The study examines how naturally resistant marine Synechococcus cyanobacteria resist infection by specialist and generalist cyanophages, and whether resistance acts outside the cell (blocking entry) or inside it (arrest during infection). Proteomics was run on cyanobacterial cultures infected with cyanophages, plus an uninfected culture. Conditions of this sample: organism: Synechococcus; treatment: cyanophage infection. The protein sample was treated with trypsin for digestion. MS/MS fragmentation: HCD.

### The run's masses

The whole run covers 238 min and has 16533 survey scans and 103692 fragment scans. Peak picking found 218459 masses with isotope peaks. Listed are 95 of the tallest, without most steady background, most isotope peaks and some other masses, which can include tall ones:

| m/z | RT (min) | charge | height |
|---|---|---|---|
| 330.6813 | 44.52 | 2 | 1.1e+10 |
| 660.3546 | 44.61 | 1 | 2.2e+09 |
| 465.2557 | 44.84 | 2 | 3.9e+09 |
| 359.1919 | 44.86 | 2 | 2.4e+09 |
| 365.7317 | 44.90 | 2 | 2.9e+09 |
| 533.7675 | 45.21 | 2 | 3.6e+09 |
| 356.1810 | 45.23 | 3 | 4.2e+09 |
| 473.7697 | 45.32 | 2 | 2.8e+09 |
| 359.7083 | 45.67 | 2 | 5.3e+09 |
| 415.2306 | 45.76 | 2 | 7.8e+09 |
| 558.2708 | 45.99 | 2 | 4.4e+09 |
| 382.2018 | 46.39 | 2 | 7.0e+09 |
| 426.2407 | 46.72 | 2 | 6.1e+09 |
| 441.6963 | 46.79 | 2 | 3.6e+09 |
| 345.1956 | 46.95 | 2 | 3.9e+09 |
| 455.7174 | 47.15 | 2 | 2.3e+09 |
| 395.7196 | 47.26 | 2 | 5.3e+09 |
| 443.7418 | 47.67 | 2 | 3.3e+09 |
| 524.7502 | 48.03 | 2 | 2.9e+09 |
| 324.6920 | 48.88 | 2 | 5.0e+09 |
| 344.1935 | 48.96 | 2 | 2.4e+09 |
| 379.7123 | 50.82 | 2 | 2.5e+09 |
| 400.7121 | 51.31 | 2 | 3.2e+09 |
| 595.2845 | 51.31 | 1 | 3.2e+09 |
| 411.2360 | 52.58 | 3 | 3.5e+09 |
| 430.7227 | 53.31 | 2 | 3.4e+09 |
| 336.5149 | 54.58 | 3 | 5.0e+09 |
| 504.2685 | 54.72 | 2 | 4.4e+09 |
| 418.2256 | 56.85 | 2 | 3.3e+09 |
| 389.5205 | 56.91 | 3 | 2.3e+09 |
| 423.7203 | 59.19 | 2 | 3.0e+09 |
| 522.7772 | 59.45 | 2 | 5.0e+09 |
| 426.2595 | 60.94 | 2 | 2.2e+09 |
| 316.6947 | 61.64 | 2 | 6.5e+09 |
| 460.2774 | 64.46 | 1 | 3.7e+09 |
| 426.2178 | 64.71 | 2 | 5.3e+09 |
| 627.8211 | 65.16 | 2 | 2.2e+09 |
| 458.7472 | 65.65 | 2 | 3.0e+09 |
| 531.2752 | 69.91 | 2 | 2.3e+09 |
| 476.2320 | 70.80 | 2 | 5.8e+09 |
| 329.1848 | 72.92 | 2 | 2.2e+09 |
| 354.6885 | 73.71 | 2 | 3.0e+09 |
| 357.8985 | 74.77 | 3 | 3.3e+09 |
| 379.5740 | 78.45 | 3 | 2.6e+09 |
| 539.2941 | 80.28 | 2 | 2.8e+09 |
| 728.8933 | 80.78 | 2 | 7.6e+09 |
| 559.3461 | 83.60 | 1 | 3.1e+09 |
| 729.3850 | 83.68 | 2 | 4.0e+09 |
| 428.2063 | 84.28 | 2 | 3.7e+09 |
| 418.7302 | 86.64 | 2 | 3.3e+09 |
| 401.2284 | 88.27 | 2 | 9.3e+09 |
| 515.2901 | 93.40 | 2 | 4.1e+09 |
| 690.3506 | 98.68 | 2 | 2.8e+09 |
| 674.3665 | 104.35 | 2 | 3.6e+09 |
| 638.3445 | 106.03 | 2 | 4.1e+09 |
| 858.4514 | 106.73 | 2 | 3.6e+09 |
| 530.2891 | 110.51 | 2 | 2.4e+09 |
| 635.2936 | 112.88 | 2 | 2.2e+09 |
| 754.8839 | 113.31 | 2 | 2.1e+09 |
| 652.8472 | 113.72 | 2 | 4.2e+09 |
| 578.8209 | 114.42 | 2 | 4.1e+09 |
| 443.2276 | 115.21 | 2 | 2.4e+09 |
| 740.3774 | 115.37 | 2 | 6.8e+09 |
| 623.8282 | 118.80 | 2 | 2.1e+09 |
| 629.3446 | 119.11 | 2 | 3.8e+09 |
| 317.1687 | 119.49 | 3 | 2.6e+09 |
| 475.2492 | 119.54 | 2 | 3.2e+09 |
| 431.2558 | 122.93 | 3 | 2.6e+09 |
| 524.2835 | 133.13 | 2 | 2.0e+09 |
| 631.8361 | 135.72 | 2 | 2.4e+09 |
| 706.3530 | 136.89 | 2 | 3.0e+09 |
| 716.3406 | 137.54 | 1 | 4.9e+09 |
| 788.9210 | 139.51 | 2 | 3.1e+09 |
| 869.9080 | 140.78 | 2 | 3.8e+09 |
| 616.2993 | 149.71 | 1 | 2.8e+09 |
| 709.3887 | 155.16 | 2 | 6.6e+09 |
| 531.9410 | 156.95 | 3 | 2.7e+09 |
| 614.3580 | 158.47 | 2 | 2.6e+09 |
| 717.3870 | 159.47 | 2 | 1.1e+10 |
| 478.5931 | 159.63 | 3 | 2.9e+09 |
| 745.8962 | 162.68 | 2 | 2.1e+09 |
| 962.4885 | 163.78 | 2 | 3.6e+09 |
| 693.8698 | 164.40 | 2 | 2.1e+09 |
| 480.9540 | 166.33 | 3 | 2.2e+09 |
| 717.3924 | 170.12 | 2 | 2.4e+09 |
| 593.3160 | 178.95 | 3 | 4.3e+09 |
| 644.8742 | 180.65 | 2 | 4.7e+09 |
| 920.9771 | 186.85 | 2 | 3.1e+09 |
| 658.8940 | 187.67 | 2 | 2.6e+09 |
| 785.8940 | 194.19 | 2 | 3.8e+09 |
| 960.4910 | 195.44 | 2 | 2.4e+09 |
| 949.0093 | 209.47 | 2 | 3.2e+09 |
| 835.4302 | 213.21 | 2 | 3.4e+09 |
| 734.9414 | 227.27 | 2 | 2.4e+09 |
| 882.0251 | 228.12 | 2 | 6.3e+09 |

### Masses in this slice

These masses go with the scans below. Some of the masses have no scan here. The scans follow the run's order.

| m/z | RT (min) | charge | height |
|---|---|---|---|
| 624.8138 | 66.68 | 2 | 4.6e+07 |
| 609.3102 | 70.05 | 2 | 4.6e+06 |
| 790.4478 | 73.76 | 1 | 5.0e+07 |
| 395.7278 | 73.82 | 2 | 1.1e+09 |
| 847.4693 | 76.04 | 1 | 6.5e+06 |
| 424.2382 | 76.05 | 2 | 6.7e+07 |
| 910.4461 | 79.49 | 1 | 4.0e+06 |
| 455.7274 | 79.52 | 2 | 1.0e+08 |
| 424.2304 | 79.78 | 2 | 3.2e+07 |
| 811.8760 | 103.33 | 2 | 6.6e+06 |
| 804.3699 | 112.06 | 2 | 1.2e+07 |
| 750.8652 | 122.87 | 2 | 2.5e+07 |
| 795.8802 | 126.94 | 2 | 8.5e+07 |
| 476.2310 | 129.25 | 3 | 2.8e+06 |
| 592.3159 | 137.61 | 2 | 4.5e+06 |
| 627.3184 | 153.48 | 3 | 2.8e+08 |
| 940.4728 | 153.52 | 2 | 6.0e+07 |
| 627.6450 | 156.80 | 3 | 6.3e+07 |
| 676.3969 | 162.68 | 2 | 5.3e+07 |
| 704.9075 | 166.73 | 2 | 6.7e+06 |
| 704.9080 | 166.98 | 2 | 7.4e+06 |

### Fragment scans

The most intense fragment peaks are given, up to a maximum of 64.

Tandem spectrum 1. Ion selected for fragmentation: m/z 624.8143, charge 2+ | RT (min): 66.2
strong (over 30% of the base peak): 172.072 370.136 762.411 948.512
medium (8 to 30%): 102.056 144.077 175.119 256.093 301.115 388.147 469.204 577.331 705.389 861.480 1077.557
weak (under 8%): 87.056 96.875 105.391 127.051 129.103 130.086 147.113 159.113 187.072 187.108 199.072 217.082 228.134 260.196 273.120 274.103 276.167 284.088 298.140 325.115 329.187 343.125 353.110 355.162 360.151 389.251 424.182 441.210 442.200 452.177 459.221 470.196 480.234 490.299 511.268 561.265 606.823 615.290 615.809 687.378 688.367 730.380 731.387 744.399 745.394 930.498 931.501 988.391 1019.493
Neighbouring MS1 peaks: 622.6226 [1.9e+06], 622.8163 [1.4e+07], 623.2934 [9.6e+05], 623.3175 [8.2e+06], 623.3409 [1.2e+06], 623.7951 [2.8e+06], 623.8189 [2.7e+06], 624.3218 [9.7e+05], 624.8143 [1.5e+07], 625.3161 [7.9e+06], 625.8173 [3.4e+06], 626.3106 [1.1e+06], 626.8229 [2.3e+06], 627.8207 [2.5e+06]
Marked peaks: 175.119 y1 +R; 276.167 y2 +T; 389.251 y3 +L; 490.299 y4 +T; 577.331 y5 +S; 705.389 y6 +Q; 762.411 y7 +G; 861.480 y8 +V; 948.512 y9 +S; 1077.557 y10 +E; 172.072 b2 +[+57.0215]-GG; 301.115 b3 +E; 388.147 b4 +S; 687.378 y6-H2O; 688.367 y6-NH3; 744.399 y7-H2O; 930.498 y9-H2O; 370.136 b4-H2O; 469.204 b5-H2O; 87.056 a1; 144.077 a2; 273.120 a3; 360.151 a4; 615.809 precursor-H2O 2+; 159.113 internal SV-CO; 187.072 internal GE; 187.108 internal SV; 199.072 internal ES-H2O; 217.082 internal ES; 256.093 internal GES-H2O; 274.103 internal GES; 102.056 E immonium
Top hit: [+57.0215]-GGESVGQSTLTR - likely

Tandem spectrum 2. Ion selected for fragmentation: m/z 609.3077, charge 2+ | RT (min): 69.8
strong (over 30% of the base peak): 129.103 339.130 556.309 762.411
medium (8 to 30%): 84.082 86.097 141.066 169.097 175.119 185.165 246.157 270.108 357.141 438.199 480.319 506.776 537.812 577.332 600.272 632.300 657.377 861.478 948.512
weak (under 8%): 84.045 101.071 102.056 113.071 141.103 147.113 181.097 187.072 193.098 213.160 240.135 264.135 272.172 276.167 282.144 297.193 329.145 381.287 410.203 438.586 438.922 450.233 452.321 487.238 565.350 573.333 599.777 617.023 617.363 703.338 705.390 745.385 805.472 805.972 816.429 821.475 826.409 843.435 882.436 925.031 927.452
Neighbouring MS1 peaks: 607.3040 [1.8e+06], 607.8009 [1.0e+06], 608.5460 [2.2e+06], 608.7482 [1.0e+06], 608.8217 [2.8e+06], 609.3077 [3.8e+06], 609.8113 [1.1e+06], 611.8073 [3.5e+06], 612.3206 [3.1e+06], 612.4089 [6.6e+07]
Marked peaks: 175.119 y1 +R; 276.167 y2 +T; 577.332 y5 +STL; 705.390 y6 +Q; 762.411 y7 +G; 861.478 y8 +V; 948.512 y9 +S; 84.045 b1 +[+26.0157]-G; 141.066 b2 +G; 270.108 b3 +E; 357.141 b4 +S; 745.385 y7-NH3; 339.130 b4-H2O; 438.199 b5-H2O; 113.071 a2; 329.145 a4; 86.097 L/I immonium; 101.071 Q immonium; 102.056 E immonium
Top hit: [+26.0157]-GGESVGQSTLTR - probable

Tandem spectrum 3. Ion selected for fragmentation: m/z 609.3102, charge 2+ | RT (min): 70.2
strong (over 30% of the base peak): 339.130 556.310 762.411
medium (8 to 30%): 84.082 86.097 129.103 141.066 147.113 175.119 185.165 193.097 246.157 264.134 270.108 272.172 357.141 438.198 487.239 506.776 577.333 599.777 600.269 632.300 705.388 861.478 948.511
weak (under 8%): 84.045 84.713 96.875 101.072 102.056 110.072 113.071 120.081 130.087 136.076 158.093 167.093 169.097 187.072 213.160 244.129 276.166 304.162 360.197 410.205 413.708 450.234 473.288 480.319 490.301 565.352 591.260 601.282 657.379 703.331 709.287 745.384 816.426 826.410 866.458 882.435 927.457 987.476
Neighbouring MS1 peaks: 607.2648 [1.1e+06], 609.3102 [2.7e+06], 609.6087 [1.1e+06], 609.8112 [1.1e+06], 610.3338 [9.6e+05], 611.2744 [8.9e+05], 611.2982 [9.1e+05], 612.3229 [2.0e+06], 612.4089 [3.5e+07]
Same precursor as scan 2 and at about the same time. The peaks in common include scan 2's b4, y1, y2, y5, y6, y7, y8 and y9.
Marked peaks: 175.119 y1 +R; 276.166 y2 +T; 490.301 y4 +TL; 577.333 y5 +S; 705.388 y6 +Q; 762.411 y7 +G; 861.478 y8 +V; 948.511 y9 +S; 84.045 b1 +[+26.0157]-G; 141.066 b2 +G; 270.108 b3 +E; 357.141 b4 +S; 158.093 y1-NH3; 745.384 y7-NH3; 339.130 b4-H2O; 438.198 b5-H2O; 113.071 a2; 244.129 internal SVG; 86.097 L/I immonium; 101.072 Q immonium; 102.056 E immonium
Top hit: [+26.0157]-GGESVGQSTLTR - probable

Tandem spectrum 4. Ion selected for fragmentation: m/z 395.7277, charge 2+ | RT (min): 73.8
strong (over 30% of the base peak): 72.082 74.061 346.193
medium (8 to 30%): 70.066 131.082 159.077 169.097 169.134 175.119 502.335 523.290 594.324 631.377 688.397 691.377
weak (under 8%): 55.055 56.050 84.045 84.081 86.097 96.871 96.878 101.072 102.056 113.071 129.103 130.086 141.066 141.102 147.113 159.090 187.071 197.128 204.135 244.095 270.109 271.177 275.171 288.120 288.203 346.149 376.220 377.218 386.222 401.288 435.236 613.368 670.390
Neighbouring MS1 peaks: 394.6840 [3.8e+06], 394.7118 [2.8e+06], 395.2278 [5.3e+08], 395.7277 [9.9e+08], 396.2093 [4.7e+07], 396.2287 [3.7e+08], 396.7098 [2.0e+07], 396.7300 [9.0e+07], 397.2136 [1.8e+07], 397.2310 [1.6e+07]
Marked peaks: 147.113 y1 +K; 204.135 y2 +G; 275.171 y3 +A; 376.220 y4 +T; 523.290 y5 +F; 594.324 y6 +A; 691.377 y7 +P; 346.193 y7 2+; 197.128 b2 +VP; 129.103 y1-H2O; 130.086 y1-NH3; 169.134 a2; 141.102 internal PA-CO; 169.097 internal PA; 70.066 P immonium; 72.082 V immonium; 74.061 T immonium; 84.081 K-NH3 immonium
Top hit: VPAFTAGK - confident

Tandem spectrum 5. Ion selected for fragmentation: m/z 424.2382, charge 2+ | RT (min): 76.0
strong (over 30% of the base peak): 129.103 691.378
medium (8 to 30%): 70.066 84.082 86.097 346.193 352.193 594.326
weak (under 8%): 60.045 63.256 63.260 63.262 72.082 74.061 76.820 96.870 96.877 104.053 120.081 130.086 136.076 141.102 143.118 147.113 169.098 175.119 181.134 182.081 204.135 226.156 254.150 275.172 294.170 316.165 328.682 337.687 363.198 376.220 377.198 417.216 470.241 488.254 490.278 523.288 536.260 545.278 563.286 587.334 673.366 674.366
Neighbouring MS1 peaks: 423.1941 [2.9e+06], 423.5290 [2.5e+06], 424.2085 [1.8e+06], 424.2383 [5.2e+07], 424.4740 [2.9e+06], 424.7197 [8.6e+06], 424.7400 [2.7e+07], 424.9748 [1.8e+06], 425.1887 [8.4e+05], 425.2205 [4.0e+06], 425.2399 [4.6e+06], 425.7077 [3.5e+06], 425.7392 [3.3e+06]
Compared with scan 4, the neutral mass is about 57.02 Da heavier. The peaks in common include that scan's y1, y2, y3, y4, y5, y6, y7 and y7 2+. Moved by the same mass: that scan's b2 to 254.150.
Marked peaks: 147.113 y1 +K; 204.135 y2 +G; 275.172 y3 +A; 376.220 y4 +T; 523.288 y5 +F; 594.326 y6 +A; 691.378 y7 +P; 346.193 y7 2+; 254.150 b2 +[+57.0215]-VP; 130.086 y1-NH3; 673.366 y7-H2O; 129.103 a1; 226.156 a2; 141.102 internal PA-CO; 169.098 internal PA; 316.165 internal PAF; 417.216 internal PAFT; 488.254 internal PAFTA; 70.066 P immonium; 72.082 V immonium; 74.061 T immonium; 84.082 K-NH3 immonium; 120.081 F immonium
Top hit: [+57.0215]-VPAFTAGK - probable

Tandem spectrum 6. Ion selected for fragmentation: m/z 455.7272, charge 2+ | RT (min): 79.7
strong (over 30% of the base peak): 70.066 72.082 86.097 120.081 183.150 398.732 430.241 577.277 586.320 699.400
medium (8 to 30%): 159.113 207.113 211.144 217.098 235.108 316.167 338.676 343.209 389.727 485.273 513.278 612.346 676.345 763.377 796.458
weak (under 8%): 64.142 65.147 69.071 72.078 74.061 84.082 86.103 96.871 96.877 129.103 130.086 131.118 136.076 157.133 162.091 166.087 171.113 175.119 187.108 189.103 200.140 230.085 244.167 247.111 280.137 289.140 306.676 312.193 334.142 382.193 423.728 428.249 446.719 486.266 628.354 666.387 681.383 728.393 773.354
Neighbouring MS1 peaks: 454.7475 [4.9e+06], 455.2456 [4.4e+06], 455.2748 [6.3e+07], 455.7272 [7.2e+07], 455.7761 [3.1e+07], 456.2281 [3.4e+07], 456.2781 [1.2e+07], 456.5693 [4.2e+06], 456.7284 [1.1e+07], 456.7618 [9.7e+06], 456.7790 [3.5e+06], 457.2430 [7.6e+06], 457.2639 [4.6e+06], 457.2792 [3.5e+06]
Marked peaks: 175.119 y1 +R; 343.209 y3 +PA; 430.241 y4 +S; 577.277 y5 +M[+15.9949]; 289.140 y5 2+; 676.345 y6 +V; 338.676 y6 2+; 763.377 y7 +S; 382.193 y7 2+; 235.108 b2 +FS; 513.278 y5-CH4SO; 280.137 y5-H2O 2+; 612.346 y6-CH4SO; 306.676 y6-CH4SO 2+; 217.098 b2-H2O; 316.167 b3-H2O; 207.113 a2; 423.728 precursor-CH4SO 2+; 446.719 precursor-H2O 2+; 159.113 internal SV-CO; 187.108 internal SV; 247.111 internal VM[+15.9949]; 334.142 internal SVM[+15.9949]; 70.066 P immonium; 72.082 V immonium; 120.081 F immonium
Top hit: FSVM[+15.9949]SPAR - confident
Apparently also in the isolation window: IPLTGPSPK (2+, m/z 455.27): 211.144 b2; 244.167 y2; 428.249 y4; 485.273 y5; 586.320 y6; 666.387 b7; 699.400 y7; 796.458 y8

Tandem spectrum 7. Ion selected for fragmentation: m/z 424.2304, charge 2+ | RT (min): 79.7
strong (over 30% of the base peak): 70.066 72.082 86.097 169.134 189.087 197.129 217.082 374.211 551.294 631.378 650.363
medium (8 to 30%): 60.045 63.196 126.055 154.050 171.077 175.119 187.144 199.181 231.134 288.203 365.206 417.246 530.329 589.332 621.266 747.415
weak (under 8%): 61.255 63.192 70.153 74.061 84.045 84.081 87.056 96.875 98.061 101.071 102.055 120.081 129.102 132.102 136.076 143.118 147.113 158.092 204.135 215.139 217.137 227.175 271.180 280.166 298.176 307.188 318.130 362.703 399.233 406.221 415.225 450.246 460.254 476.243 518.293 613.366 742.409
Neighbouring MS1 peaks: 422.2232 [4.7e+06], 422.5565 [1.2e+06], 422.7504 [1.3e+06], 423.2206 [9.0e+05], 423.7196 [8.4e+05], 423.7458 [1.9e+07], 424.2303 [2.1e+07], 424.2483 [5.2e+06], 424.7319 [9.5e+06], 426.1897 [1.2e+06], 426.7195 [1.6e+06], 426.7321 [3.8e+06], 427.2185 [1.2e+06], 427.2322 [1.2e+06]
Marked peaks: 175.119 y1 +R; 288.203 y2 +L; 417.246 y3 +E; 530.329 y4 +I; 631.378 y5 +T; 217.082 b2 +SE; 318.130 b3 +T; 158.092 y1-NH3; 271.180 y2-NH3; 399.233 y3-H2O; 613.366 y5-H2O; 307.188 y5-H2O 2+; 742.409 y6-H2O; 60.045 a1; 189.087 a2; 415.225 precursor-H2O 2+; 74.061 T immonium; 84.045 E-H2O immonium; 86.097 L/I immonium; 102.055 E immonium
Top hit: SETIELR - probable
Apparently also in the isolation window: VPVTQFR (2+, m/z 423.75): 197.129 b2; 450.246 y3; 551.294 y4; 650.363 y5; 747.415 y6

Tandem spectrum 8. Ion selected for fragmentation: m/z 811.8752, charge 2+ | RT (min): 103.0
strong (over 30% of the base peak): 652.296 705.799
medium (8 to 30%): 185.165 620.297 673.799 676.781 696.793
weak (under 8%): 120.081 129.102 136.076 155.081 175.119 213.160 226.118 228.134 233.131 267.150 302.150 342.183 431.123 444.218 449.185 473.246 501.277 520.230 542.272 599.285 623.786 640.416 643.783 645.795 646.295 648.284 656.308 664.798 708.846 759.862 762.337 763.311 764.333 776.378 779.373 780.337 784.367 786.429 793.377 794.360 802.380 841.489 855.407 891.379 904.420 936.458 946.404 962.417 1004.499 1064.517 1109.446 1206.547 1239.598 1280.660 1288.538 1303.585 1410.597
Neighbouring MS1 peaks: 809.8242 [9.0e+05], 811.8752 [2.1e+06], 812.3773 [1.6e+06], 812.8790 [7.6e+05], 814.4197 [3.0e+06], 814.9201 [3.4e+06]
Marked peaks: no ion series assigned
Top hit: unassigned

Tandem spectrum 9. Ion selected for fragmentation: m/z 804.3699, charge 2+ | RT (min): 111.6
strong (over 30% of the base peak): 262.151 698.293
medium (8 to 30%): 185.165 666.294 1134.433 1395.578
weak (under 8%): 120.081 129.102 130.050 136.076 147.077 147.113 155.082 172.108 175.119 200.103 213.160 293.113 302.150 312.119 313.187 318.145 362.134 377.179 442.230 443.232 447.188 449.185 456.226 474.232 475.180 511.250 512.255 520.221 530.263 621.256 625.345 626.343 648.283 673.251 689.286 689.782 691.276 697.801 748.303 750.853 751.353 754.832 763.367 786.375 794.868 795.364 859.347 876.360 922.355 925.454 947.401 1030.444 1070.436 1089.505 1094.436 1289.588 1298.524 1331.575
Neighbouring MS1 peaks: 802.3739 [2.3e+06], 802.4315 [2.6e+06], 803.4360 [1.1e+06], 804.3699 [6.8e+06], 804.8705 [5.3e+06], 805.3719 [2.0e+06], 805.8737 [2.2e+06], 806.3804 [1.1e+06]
Marked peaks: 175.119 y1 +R; 262.151 y2 +S; 377.179 y3 +N[+0.9840]; 474.232 y4 +P; 691.276 y6 +GC[+57.0215]; 748.303 y7 +G; 876.360 y8 +Q; 947.401 y9 +A; 1094.436 y10 +M[+15.9949]; 621.256 y11 2+ +F; 1298.524 y12 +G; 1395.578 y13 +P; 698.293 y13 2+; 754.832 y14 2+ +I; 213.160 b2 +VI; 1030.444 y10-CH4SO; 1331.575 y13-CH4SO; 666.294 y13-CH4SO 2+; 689.286 y13-H2O 2+; 689.782 y13-NH3 2+; 185.165 a2; 795.364 precursor-H2O 2+; 155.082 internal PG; 172.108 internal AQ-CO; 200.103 internal AQ; 302.150 internal PGF; 449.185 internal PGFM[+15.9949]; 520.221 internal PGFM[+15.9949]A; 648.283 internal PGFM[+15.9949]AQ; 120.081 F immonium
Top hit: VIPGFM[+15.9949]AQGGC[+57.0215]PN[+0.9840]SR - confident

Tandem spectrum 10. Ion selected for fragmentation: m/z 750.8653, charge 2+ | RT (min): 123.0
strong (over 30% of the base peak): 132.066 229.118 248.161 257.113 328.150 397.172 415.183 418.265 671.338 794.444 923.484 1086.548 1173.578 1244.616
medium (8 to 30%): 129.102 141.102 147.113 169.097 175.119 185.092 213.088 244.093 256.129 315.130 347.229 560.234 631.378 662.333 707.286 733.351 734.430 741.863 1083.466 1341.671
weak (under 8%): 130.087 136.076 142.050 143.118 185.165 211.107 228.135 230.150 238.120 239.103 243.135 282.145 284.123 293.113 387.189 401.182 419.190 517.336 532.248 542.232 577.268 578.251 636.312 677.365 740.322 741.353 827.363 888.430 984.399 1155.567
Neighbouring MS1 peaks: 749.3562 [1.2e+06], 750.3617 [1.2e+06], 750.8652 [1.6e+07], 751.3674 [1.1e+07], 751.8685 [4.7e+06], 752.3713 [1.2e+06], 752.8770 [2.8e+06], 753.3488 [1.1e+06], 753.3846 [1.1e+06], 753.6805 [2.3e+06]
Marked peaks: no ion series assigned
Top hit: unknown

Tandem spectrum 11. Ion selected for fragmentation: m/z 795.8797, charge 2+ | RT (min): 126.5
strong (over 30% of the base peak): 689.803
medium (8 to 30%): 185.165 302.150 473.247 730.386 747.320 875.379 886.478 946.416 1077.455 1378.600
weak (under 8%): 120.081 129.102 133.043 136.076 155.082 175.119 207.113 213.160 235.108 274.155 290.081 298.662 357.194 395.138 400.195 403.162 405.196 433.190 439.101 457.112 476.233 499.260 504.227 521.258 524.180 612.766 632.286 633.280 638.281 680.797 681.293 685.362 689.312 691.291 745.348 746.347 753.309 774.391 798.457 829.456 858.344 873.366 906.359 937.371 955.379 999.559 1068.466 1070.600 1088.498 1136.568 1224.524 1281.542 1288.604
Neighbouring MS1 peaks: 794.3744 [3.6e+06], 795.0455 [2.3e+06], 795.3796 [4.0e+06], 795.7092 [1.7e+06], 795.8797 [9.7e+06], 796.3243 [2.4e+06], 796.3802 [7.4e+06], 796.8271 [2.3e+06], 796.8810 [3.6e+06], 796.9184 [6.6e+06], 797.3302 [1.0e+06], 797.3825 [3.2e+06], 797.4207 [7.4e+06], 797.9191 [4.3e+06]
Relative to scan 9, this peptide measures about 16.98 Da lighter. Recurring here: scan 9's b2 and y1. Moved by the same mass, divided by the ion's charge: that scan's y10 to 1077.455, y11 2+ to 612.766, y12 to 1281.542, y13 to 1378.600, y13 2+ to 689.803.
Marked peaks: 175.119 y1 +R; 473.247 y4 +PNS; 633.280 y5 +C[+57.0215]; 747.320 y7 +GG; 875.379 y8 +Q; 946.416 y9 +A; 1077.455 y10 +M; 1224.524 y11 +F; 612.766 y11 2+; 1281.542 y12 +G; 1378.600 y13 +P; 689.803 y13 2+; 746.347 y14 2+ +I; 213.160 b2 +VI; 858.344 y8-NH3; 680.797 y13-H2O 2+; 681.293 y13-NH3 2+; 185.165 a2; 155.082 internal PG; 302.150 internal PGF; 433.190 internal PGFM; 504.227 internal PGFMA; 632.286 internal PGFMAQ; 120.081 F immonium; 133.043 C(cam) immonium
Top hit: VIPGFMAQGGC[+57.0215]PNSR - confident

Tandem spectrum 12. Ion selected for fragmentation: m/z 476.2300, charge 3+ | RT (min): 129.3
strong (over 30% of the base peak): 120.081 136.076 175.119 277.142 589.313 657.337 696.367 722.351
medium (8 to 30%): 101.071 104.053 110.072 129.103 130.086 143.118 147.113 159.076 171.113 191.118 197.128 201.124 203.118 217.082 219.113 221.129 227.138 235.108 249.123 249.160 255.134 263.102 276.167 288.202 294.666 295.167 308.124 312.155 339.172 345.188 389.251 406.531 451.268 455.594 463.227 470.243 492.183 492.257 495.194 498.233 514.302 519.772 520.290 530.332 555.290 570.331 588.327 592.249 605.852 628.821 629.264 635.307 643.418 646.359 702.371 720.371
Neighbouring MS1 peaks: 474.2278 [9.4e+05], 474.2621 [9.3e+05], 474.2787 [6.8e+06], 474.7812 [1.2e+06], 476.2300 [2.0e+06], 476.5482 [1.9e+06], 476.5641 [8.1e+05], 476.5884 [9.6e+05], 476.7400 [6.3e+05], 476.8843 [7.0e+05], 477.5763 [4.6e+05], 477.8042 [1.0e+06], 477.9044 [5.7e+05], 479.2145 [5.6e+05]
Marked peaks: 175.119 y1 +R; 276.167 y2 +T; 389.251 y3 +L; 520.290 y4 +M; 722.351 y6 +SD; 495.194 b4; 592.249 b5 +P; 101.071 a1; 463.227 internal HDPI; 104.053 M immonium; 110.072 H immonium
Top hit: [+57.0215]-ANHDPISDMLTR - possible; or ANH[+57.0215]DPISDMLTR - unlikely

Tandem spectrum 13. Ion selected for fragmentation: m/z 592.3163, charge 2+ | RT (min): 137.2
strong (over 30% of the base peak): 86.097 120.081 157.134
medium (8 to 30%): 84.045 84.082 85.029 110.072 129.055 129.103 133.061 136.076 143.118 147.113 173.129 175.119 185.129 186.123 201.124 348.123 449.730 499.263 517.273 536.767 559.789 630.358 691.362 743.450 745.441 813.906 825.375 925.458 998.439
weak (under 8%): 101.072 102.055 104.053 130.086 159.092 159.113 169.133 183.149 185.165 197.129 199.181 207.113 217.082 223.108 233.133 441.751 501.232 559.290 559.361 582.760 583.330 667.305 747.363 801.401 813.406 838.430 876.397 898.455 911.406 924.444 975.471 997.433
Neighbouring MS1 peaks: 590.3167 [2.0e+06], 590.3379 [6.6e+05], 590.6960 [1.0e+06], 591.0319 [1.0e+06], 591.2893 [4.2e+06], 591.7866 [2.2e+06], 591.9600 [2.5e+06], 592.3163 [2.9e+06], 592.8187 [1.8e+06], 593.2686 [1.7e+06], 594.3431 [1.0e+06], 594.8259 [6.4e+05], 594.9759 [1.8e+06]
Marked peaks: 175.119 y1 +R; 559.361 y5; 745.441 y6 +W; 441.751 y7 2+ +H; 499.263 y8 2+ +D; 159.113 a2; 86.097 L/I immonium; 110.072 H immonium; 159.092 W immonium
Top hit: SVDHWLTGLR - confident

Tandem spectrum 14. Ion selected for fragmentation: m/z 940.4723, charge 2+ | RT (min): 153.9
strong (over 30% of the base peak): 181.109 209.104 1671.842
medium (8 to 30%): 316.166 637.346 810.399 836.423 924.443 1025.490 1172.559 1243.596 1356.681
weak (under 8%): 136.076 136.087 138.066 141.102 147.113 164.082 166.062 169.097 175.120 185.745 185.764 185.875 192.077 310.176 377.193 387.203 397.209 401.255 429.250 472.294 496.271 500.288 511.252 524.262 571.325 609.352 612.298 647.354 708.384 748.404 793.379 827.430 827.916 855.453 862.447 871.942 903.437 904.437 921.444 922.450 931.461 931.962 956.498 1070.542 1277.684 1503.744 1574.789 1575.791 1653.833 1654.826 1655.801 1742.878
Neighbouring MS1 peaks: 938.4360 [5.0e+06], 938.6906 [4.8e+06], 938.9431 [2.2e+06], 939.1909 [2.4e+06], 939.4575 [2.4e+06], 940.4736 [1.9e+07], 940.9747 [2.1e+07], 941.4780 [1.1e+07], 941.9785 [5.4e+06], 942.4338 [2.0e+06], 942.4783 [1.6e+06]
Marked peaks: 147.113 y1 +K; 310.176 y2 +Y; 397.209 y3 +S; 511.252 y4 +N; 612.298 y5 +T; 810.399 y7 +PT; 924.443 y8 +N; 1025.490 y9 +T; 1172.559 y10 +F; 1243.596 y11 +A; 1356.681 y12 +L; 1503.744 y13 +F; 1574.789 y14 +A; 1671.842 y15 +P; 836.423 y15 2+; 1742.878 y16 +A; 871.942 y16 2+; 209.104 b2 +HA; 377.193 b4 +PA; 524.262 b5 +F; 637.346 b6 +L; 708.384 b7 +A; 855.453 b8 +F; 956.498 b9 +T; 1070.542 b10 +N; 793.379 y7-NH3; 1653.833 y15-H2O; 1654.826 y15-NH3; 827.916 y15-NH3 2+; 181.109 a2; 609.352 a6; 931.461 precursor-H2O 2+; 931.962 precursor-NH3 2+; 141.102 internal AP-CO; 169.097 internal AP; 316.166 internal PAF; 387.203 internal APAF; 429.250 internal PAFL; 500.288 internal PAFLA; 647.354 internal PAFLAF; 136.076 Y immonium; 1575.791 y14 isotope
Top hit: HAPAFLAFTNPTTNSYK - confident

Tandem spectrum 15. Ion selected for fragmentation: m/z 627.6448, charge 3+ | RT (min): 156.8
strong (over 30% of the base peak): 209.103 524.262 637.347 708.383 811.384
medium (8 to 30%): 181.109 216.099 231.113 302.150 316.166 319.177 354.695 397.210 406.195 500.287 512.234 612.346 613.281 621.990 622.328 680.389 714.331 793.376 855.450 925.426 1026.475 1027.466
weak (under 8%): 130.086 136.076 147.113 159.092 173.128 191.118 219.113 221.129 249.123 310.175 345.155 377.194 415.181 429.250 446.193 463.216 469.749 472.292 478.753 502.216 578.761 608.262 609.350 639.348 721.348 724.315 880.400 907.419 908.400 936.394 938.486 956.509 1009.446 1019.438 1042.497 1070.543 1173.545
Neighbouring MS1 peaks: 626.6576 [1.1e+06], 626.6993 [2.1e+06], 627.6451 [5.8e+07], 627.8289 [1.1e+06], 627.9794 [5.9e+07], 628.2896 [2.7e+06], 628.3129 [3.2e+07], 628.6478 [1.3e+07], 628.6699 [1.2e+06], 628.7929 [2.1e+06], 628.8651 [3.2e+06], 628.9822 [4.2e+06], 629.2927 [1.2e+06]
Against scan 14, the neutral mass is about 0.98 Da heavier. Recurring here: scan 14's b5, b6, b7, b8, b10, y1, y2 and y3. Moved by the same mass: that scan's y4 to 512.234, y5 to 613.281, y7 to 811.384, y8 to 925.426, y9 to 1026.475.
Marked peaks: 147.113 y1 +K; 310.175 y2 +Y; 397.210 y3 +S; 512.234 y4 +N[+0.9840]; 613.281 y5 +T; 714.331 y6 +T; 811.384 y7 +P; 406.195 y7 2+; 925.426 y8 +N; 463.216 y8 2+; 1026.475 y9 +T; 1173.545 y10 +F; 209.103 b2 +HA; 377.194 b4 +PA; 524.262 b5 +F; 637.347 b6 +L; 319.177 b6 2+; 708.383 b7 +A; 354.695 b7 2+; 855.450 b8 +F; 478.753 b9 2+ +T; 1070.543 b10 +N; 130.086 y1-NH3; 793.376 y7-H2O; 907.419 y8-H2O; 908.400 y8-NH3; 1009.446 y9-NH3; 578.761 y10-NH3 2+; 938.486 b9-H2O; 469.749 b9-H2O 2+; 181.109 a2; 609.350 a6; 680.389 a7; 191.118 internal AF-CO; 216.099 internal TN; 219.113 internal AF; 221.129 internal FT-CO; 231.113 internal FT-H2O; 249.123 internal FT; 316.166 internal PAF; 415.181 internal PTTN[+0.9840]; 429.250 internal PAFL; 500.287 internal PAFLA; 502.216 internal PTTN[+0.9840]S; 136.076 Y immonium
Top hit: HAPAFLAFTNPTTN[+0.9840]SYK - confident

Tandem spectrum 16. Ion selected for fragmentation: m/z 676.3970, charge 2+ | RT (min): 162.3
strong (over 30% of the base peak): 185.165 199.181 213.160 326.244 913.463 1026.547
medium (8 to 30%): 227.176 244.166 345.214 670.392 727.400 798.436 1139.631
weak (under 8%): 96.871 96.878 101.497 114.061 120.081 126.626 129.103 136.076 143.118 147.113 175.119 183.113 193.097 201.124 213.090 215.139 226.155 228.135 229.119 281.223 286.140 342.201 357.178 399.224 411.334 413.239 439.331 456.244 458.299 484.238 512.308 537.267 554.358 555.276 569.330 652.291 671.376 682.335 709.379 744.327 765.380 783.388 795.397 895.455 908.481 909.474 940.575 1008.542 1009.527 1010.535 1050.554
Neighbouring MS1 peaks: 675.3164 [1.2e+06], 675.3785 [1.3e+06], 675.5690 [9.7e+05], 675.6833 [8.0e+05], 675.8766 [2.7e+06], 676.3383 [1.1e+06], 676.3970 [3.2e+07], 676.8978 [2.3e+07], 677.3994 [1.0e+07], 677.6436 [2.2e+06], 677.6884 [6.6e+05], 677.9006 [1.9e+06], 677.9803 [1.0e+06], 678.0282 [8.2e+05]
Marked peaks: 147.113 y1 +K; 244.166 y2 +P; 345.214 y3 +T; 458.299 y4 +L; 727.400 y7 +GPD; 798.436 y8 +A; 913.463 y9 +D; 1026.547 y10 +I; 1139.631 y11 +L; 213.160 b2 +VL; 326.244 b3 +L; 439.331 b4 +I; 554.358 b5 +D; 129.103 y1-H2O; 226.155 y2-H2O; 895.455 y9-H2O; 1008.542 y10-H2O; 1009.527 y10-NH3; 185.165 a2; 411.334 a4; 199.181 internal LL-CO; 201.124 internal ID-CO; 215.139 internal LT; 227.176 internal LL; 229.119 internal ID; 342.201 internal LID; 357.178 internal IDAG; 413.239 internal LIDA
Top hit: VLLIDAGPDLTPK - confident

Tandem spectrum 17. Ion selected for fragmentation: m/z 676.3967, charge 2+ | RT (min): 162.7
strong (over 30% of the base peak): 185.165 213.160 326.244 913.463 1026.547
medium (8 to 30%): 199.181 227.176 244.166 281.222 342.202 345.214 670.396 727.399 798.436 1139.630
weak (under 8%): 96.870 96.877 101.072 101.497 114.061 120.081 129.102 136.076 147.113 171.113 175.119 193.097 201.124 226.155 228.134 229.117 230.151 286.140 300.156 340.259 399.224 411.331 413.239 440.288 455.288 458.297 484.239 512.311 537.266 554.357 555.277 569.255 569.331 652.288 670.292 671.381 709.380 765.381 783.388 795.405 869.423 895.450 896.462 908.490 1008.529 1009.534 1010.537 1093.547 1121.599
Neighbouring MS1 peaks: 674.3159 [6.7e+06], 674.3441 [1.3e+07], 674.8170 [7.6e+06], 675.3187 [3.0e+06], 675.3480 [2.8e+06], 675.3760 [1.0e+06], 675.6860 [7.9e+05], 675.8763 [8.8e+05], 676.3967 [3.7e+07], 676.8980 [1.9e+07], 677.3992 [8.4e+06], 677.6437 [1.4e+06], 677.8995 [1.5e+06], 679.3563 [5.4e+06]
The same precursor as scan 16 and at about the same time. Recurring here: scan 16's y2, y3, y4, y7, y8, y9, y10 and y11.
Marked peaks: 147.113 y1 +K; 244.166 y2 +P; 345.214 y3 +T; 458.297 y4 +L; 727.399 y7 +GPD; 798.436 y8 +A; 913.463 y9 +D; 1026.547 y10 +I; 1139.630 y11 +L; 213.160 b2 +VL; 326.244 b3 +L; 554.357 b5 +ID; 129.102 y1-H2O; 226.155 y2-H2O; 440.288 y4-H2O; 895.450 y9-H2O; 1008.529 y10-H2O; 185.165 a2; 199.181 internal LL-CO; 201.124 internal ID-CO; 227.176 internal LL; 229.117 internal ID; 300.156 internal IDA; 340.259 internal LLI; 342.202 internal LID; 413.239 internal LIDA; 455.288 internal LLID
Top hit: VLLIDAGPDLTPK - confident
Apparently also in the isolation window: AGVITLSYLGAER (2+, m/z 675.38): 175.119 y1; 228.134 b3; 795.405 y7; 908.490 y8; 1009.534 y9

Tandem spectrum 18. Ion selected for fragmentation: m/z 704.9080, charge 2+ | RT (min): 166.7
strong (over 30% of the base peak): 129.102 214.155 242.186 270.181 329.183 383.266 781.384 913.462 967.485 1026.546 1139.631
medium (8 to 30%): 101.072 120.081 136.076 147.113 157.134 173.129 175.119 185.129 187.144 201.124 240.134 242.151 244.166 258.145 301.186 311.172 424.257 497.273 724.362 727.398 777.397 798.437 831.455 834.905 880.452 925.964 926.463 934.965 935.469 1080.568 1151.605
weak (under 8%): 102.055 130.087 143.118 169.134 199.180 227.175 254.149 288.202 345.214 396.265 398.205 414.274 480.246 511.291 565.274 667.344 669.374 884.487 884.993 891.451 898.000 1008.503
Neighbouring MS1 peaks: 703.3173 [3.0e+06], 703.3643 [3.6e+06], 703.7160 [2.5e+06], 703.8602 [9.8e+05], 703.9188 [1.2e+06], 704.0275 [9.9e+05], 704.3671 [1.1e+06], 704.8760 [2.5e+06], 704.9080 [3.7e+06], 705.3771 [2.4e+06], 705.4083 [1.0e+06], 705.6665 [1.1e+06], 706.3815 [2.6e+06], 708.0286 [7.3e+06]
Compared with scan 16, the neutral mass is about 57.02 Da heavier. Shared peaks include scan 16's y1, y2, y3, y7, y8, y9, y10 and y11. Moved by the same mass: that scan's b2 to 270.181, b3 to 383.266.
Marked peaks: 147.113 y1 +K; 244.166 y2 +P; 345.214 y3 +T; 727.398 y7; 798.437 y8 +A; 913.462 y9 +D; 1026.546 y10 +I; 1139.631 y11 +L; 270.181 b2 +[+57.0215]-VL; 383.266 b3 +L; 130.087 y1-NH3; 129.102 a1; 242.186 a2
Top hit: [+57.0215]-VLLIDAGPDLTPK - possible

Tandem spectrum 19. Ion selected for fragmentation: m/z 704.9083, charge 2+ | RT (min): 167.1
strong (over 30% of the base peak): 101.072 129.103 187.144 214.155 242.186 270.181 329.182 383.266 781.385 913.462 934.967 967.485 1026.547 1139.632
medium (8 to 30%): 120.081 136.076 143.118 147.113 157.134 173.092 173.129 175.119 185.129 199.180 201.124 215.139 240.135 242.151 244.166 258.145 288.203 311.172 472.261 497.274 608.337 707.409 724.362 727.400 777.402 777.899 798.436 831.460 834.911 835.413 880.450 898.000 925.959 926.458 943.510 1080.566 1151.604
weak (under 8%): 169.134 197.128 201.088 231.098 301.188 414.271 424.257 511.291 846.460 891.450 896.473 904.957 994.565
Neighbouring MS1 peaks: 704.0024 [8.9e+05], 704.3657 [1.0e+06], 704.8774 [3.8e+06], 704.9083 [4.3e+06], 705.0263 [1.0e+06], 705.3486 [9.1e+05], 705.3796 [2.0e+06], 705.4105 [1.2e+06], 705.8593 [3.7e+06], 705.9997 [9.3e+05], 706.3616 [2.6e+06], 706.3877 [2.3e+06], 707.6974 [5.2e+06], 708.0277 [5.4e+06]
Against scan 16, the neutral mass is about 57.02 Da heavier. Shared peaks include scan 16's y1, y2, y7, y8, y9, y10 and y11. Shifted by that mass: scan 16's b2 to 270.181, b3 to 383.266.
Marked peaks: 147.113 y1 +K; 244.166 y2 +P; 727.400 y7; 798.436 y8 +A; 913.462 y9 +D; 1026.547 y10 +I; 1139.632 y11 +L; 270.181 b2 +[+57.0215]-VL; 383.266 b3 +L; 129.103 a1; 242.186 a2
Top hit: [+57.0215]-VLLIDAGPDLTPK - possible

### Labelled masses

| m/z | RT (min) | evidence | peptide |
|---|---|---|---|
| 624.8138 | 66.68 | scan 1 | [+57.0215]-GGESVGQSTLTR (uncertain) |
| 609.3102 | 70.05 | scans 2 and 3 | [+26.0157]-GGESVGQSTLTR |
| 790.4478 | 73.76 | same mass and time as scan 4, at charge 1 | VPAFTAGK |
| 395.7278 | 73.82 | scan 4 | VPAFTAGK |
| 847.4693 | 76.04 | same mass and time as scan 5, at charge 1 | [+57.0215]-VPAFTAGK |
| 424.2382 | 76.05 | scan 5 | [+57.0215]-VPAFTAGK |
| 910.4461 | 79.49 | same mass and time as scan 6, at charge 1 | FSVM[+15.9949]SPAR |
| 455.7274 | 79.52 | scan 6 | FSVM[+15.9949]SPAR |
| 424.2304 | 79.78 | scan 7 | SETIELR |
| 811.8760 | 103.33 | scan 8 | unknown |
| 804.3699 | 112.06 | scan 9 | VIPGFM[+15.9949]AQGGC[+57.0215]PN[+0.9840]SR |
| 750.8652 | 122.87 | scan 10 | unknown |
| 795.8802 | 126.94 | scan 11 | VIPGFMAQGGC[+57.0215]PNSR |
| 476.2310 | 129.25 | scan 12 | [+57.0215]-ANHDPISDMLTR (only a guess) |
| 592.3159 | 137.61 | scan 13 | SVDHWLTGLR |
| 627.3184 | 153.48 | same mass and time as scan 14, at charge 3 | HAPAFLAFTNPTTNSYK |
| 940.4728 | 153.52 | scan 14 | HAPAFLAFTNPTTNSYK |
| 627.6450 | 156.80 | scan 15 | HAPAFLAFTNPTTN[+0.9840]SYK |
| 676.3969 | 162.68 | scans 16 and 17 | VLLIDAGPDLTPK |
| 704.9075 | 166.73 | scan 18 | [+57.0215]-VLLIDAGPDLTPK (uncertain) |
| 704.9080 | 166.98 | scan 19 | [+57.0215]-VLLIDAGPDLTPK (uncertain) |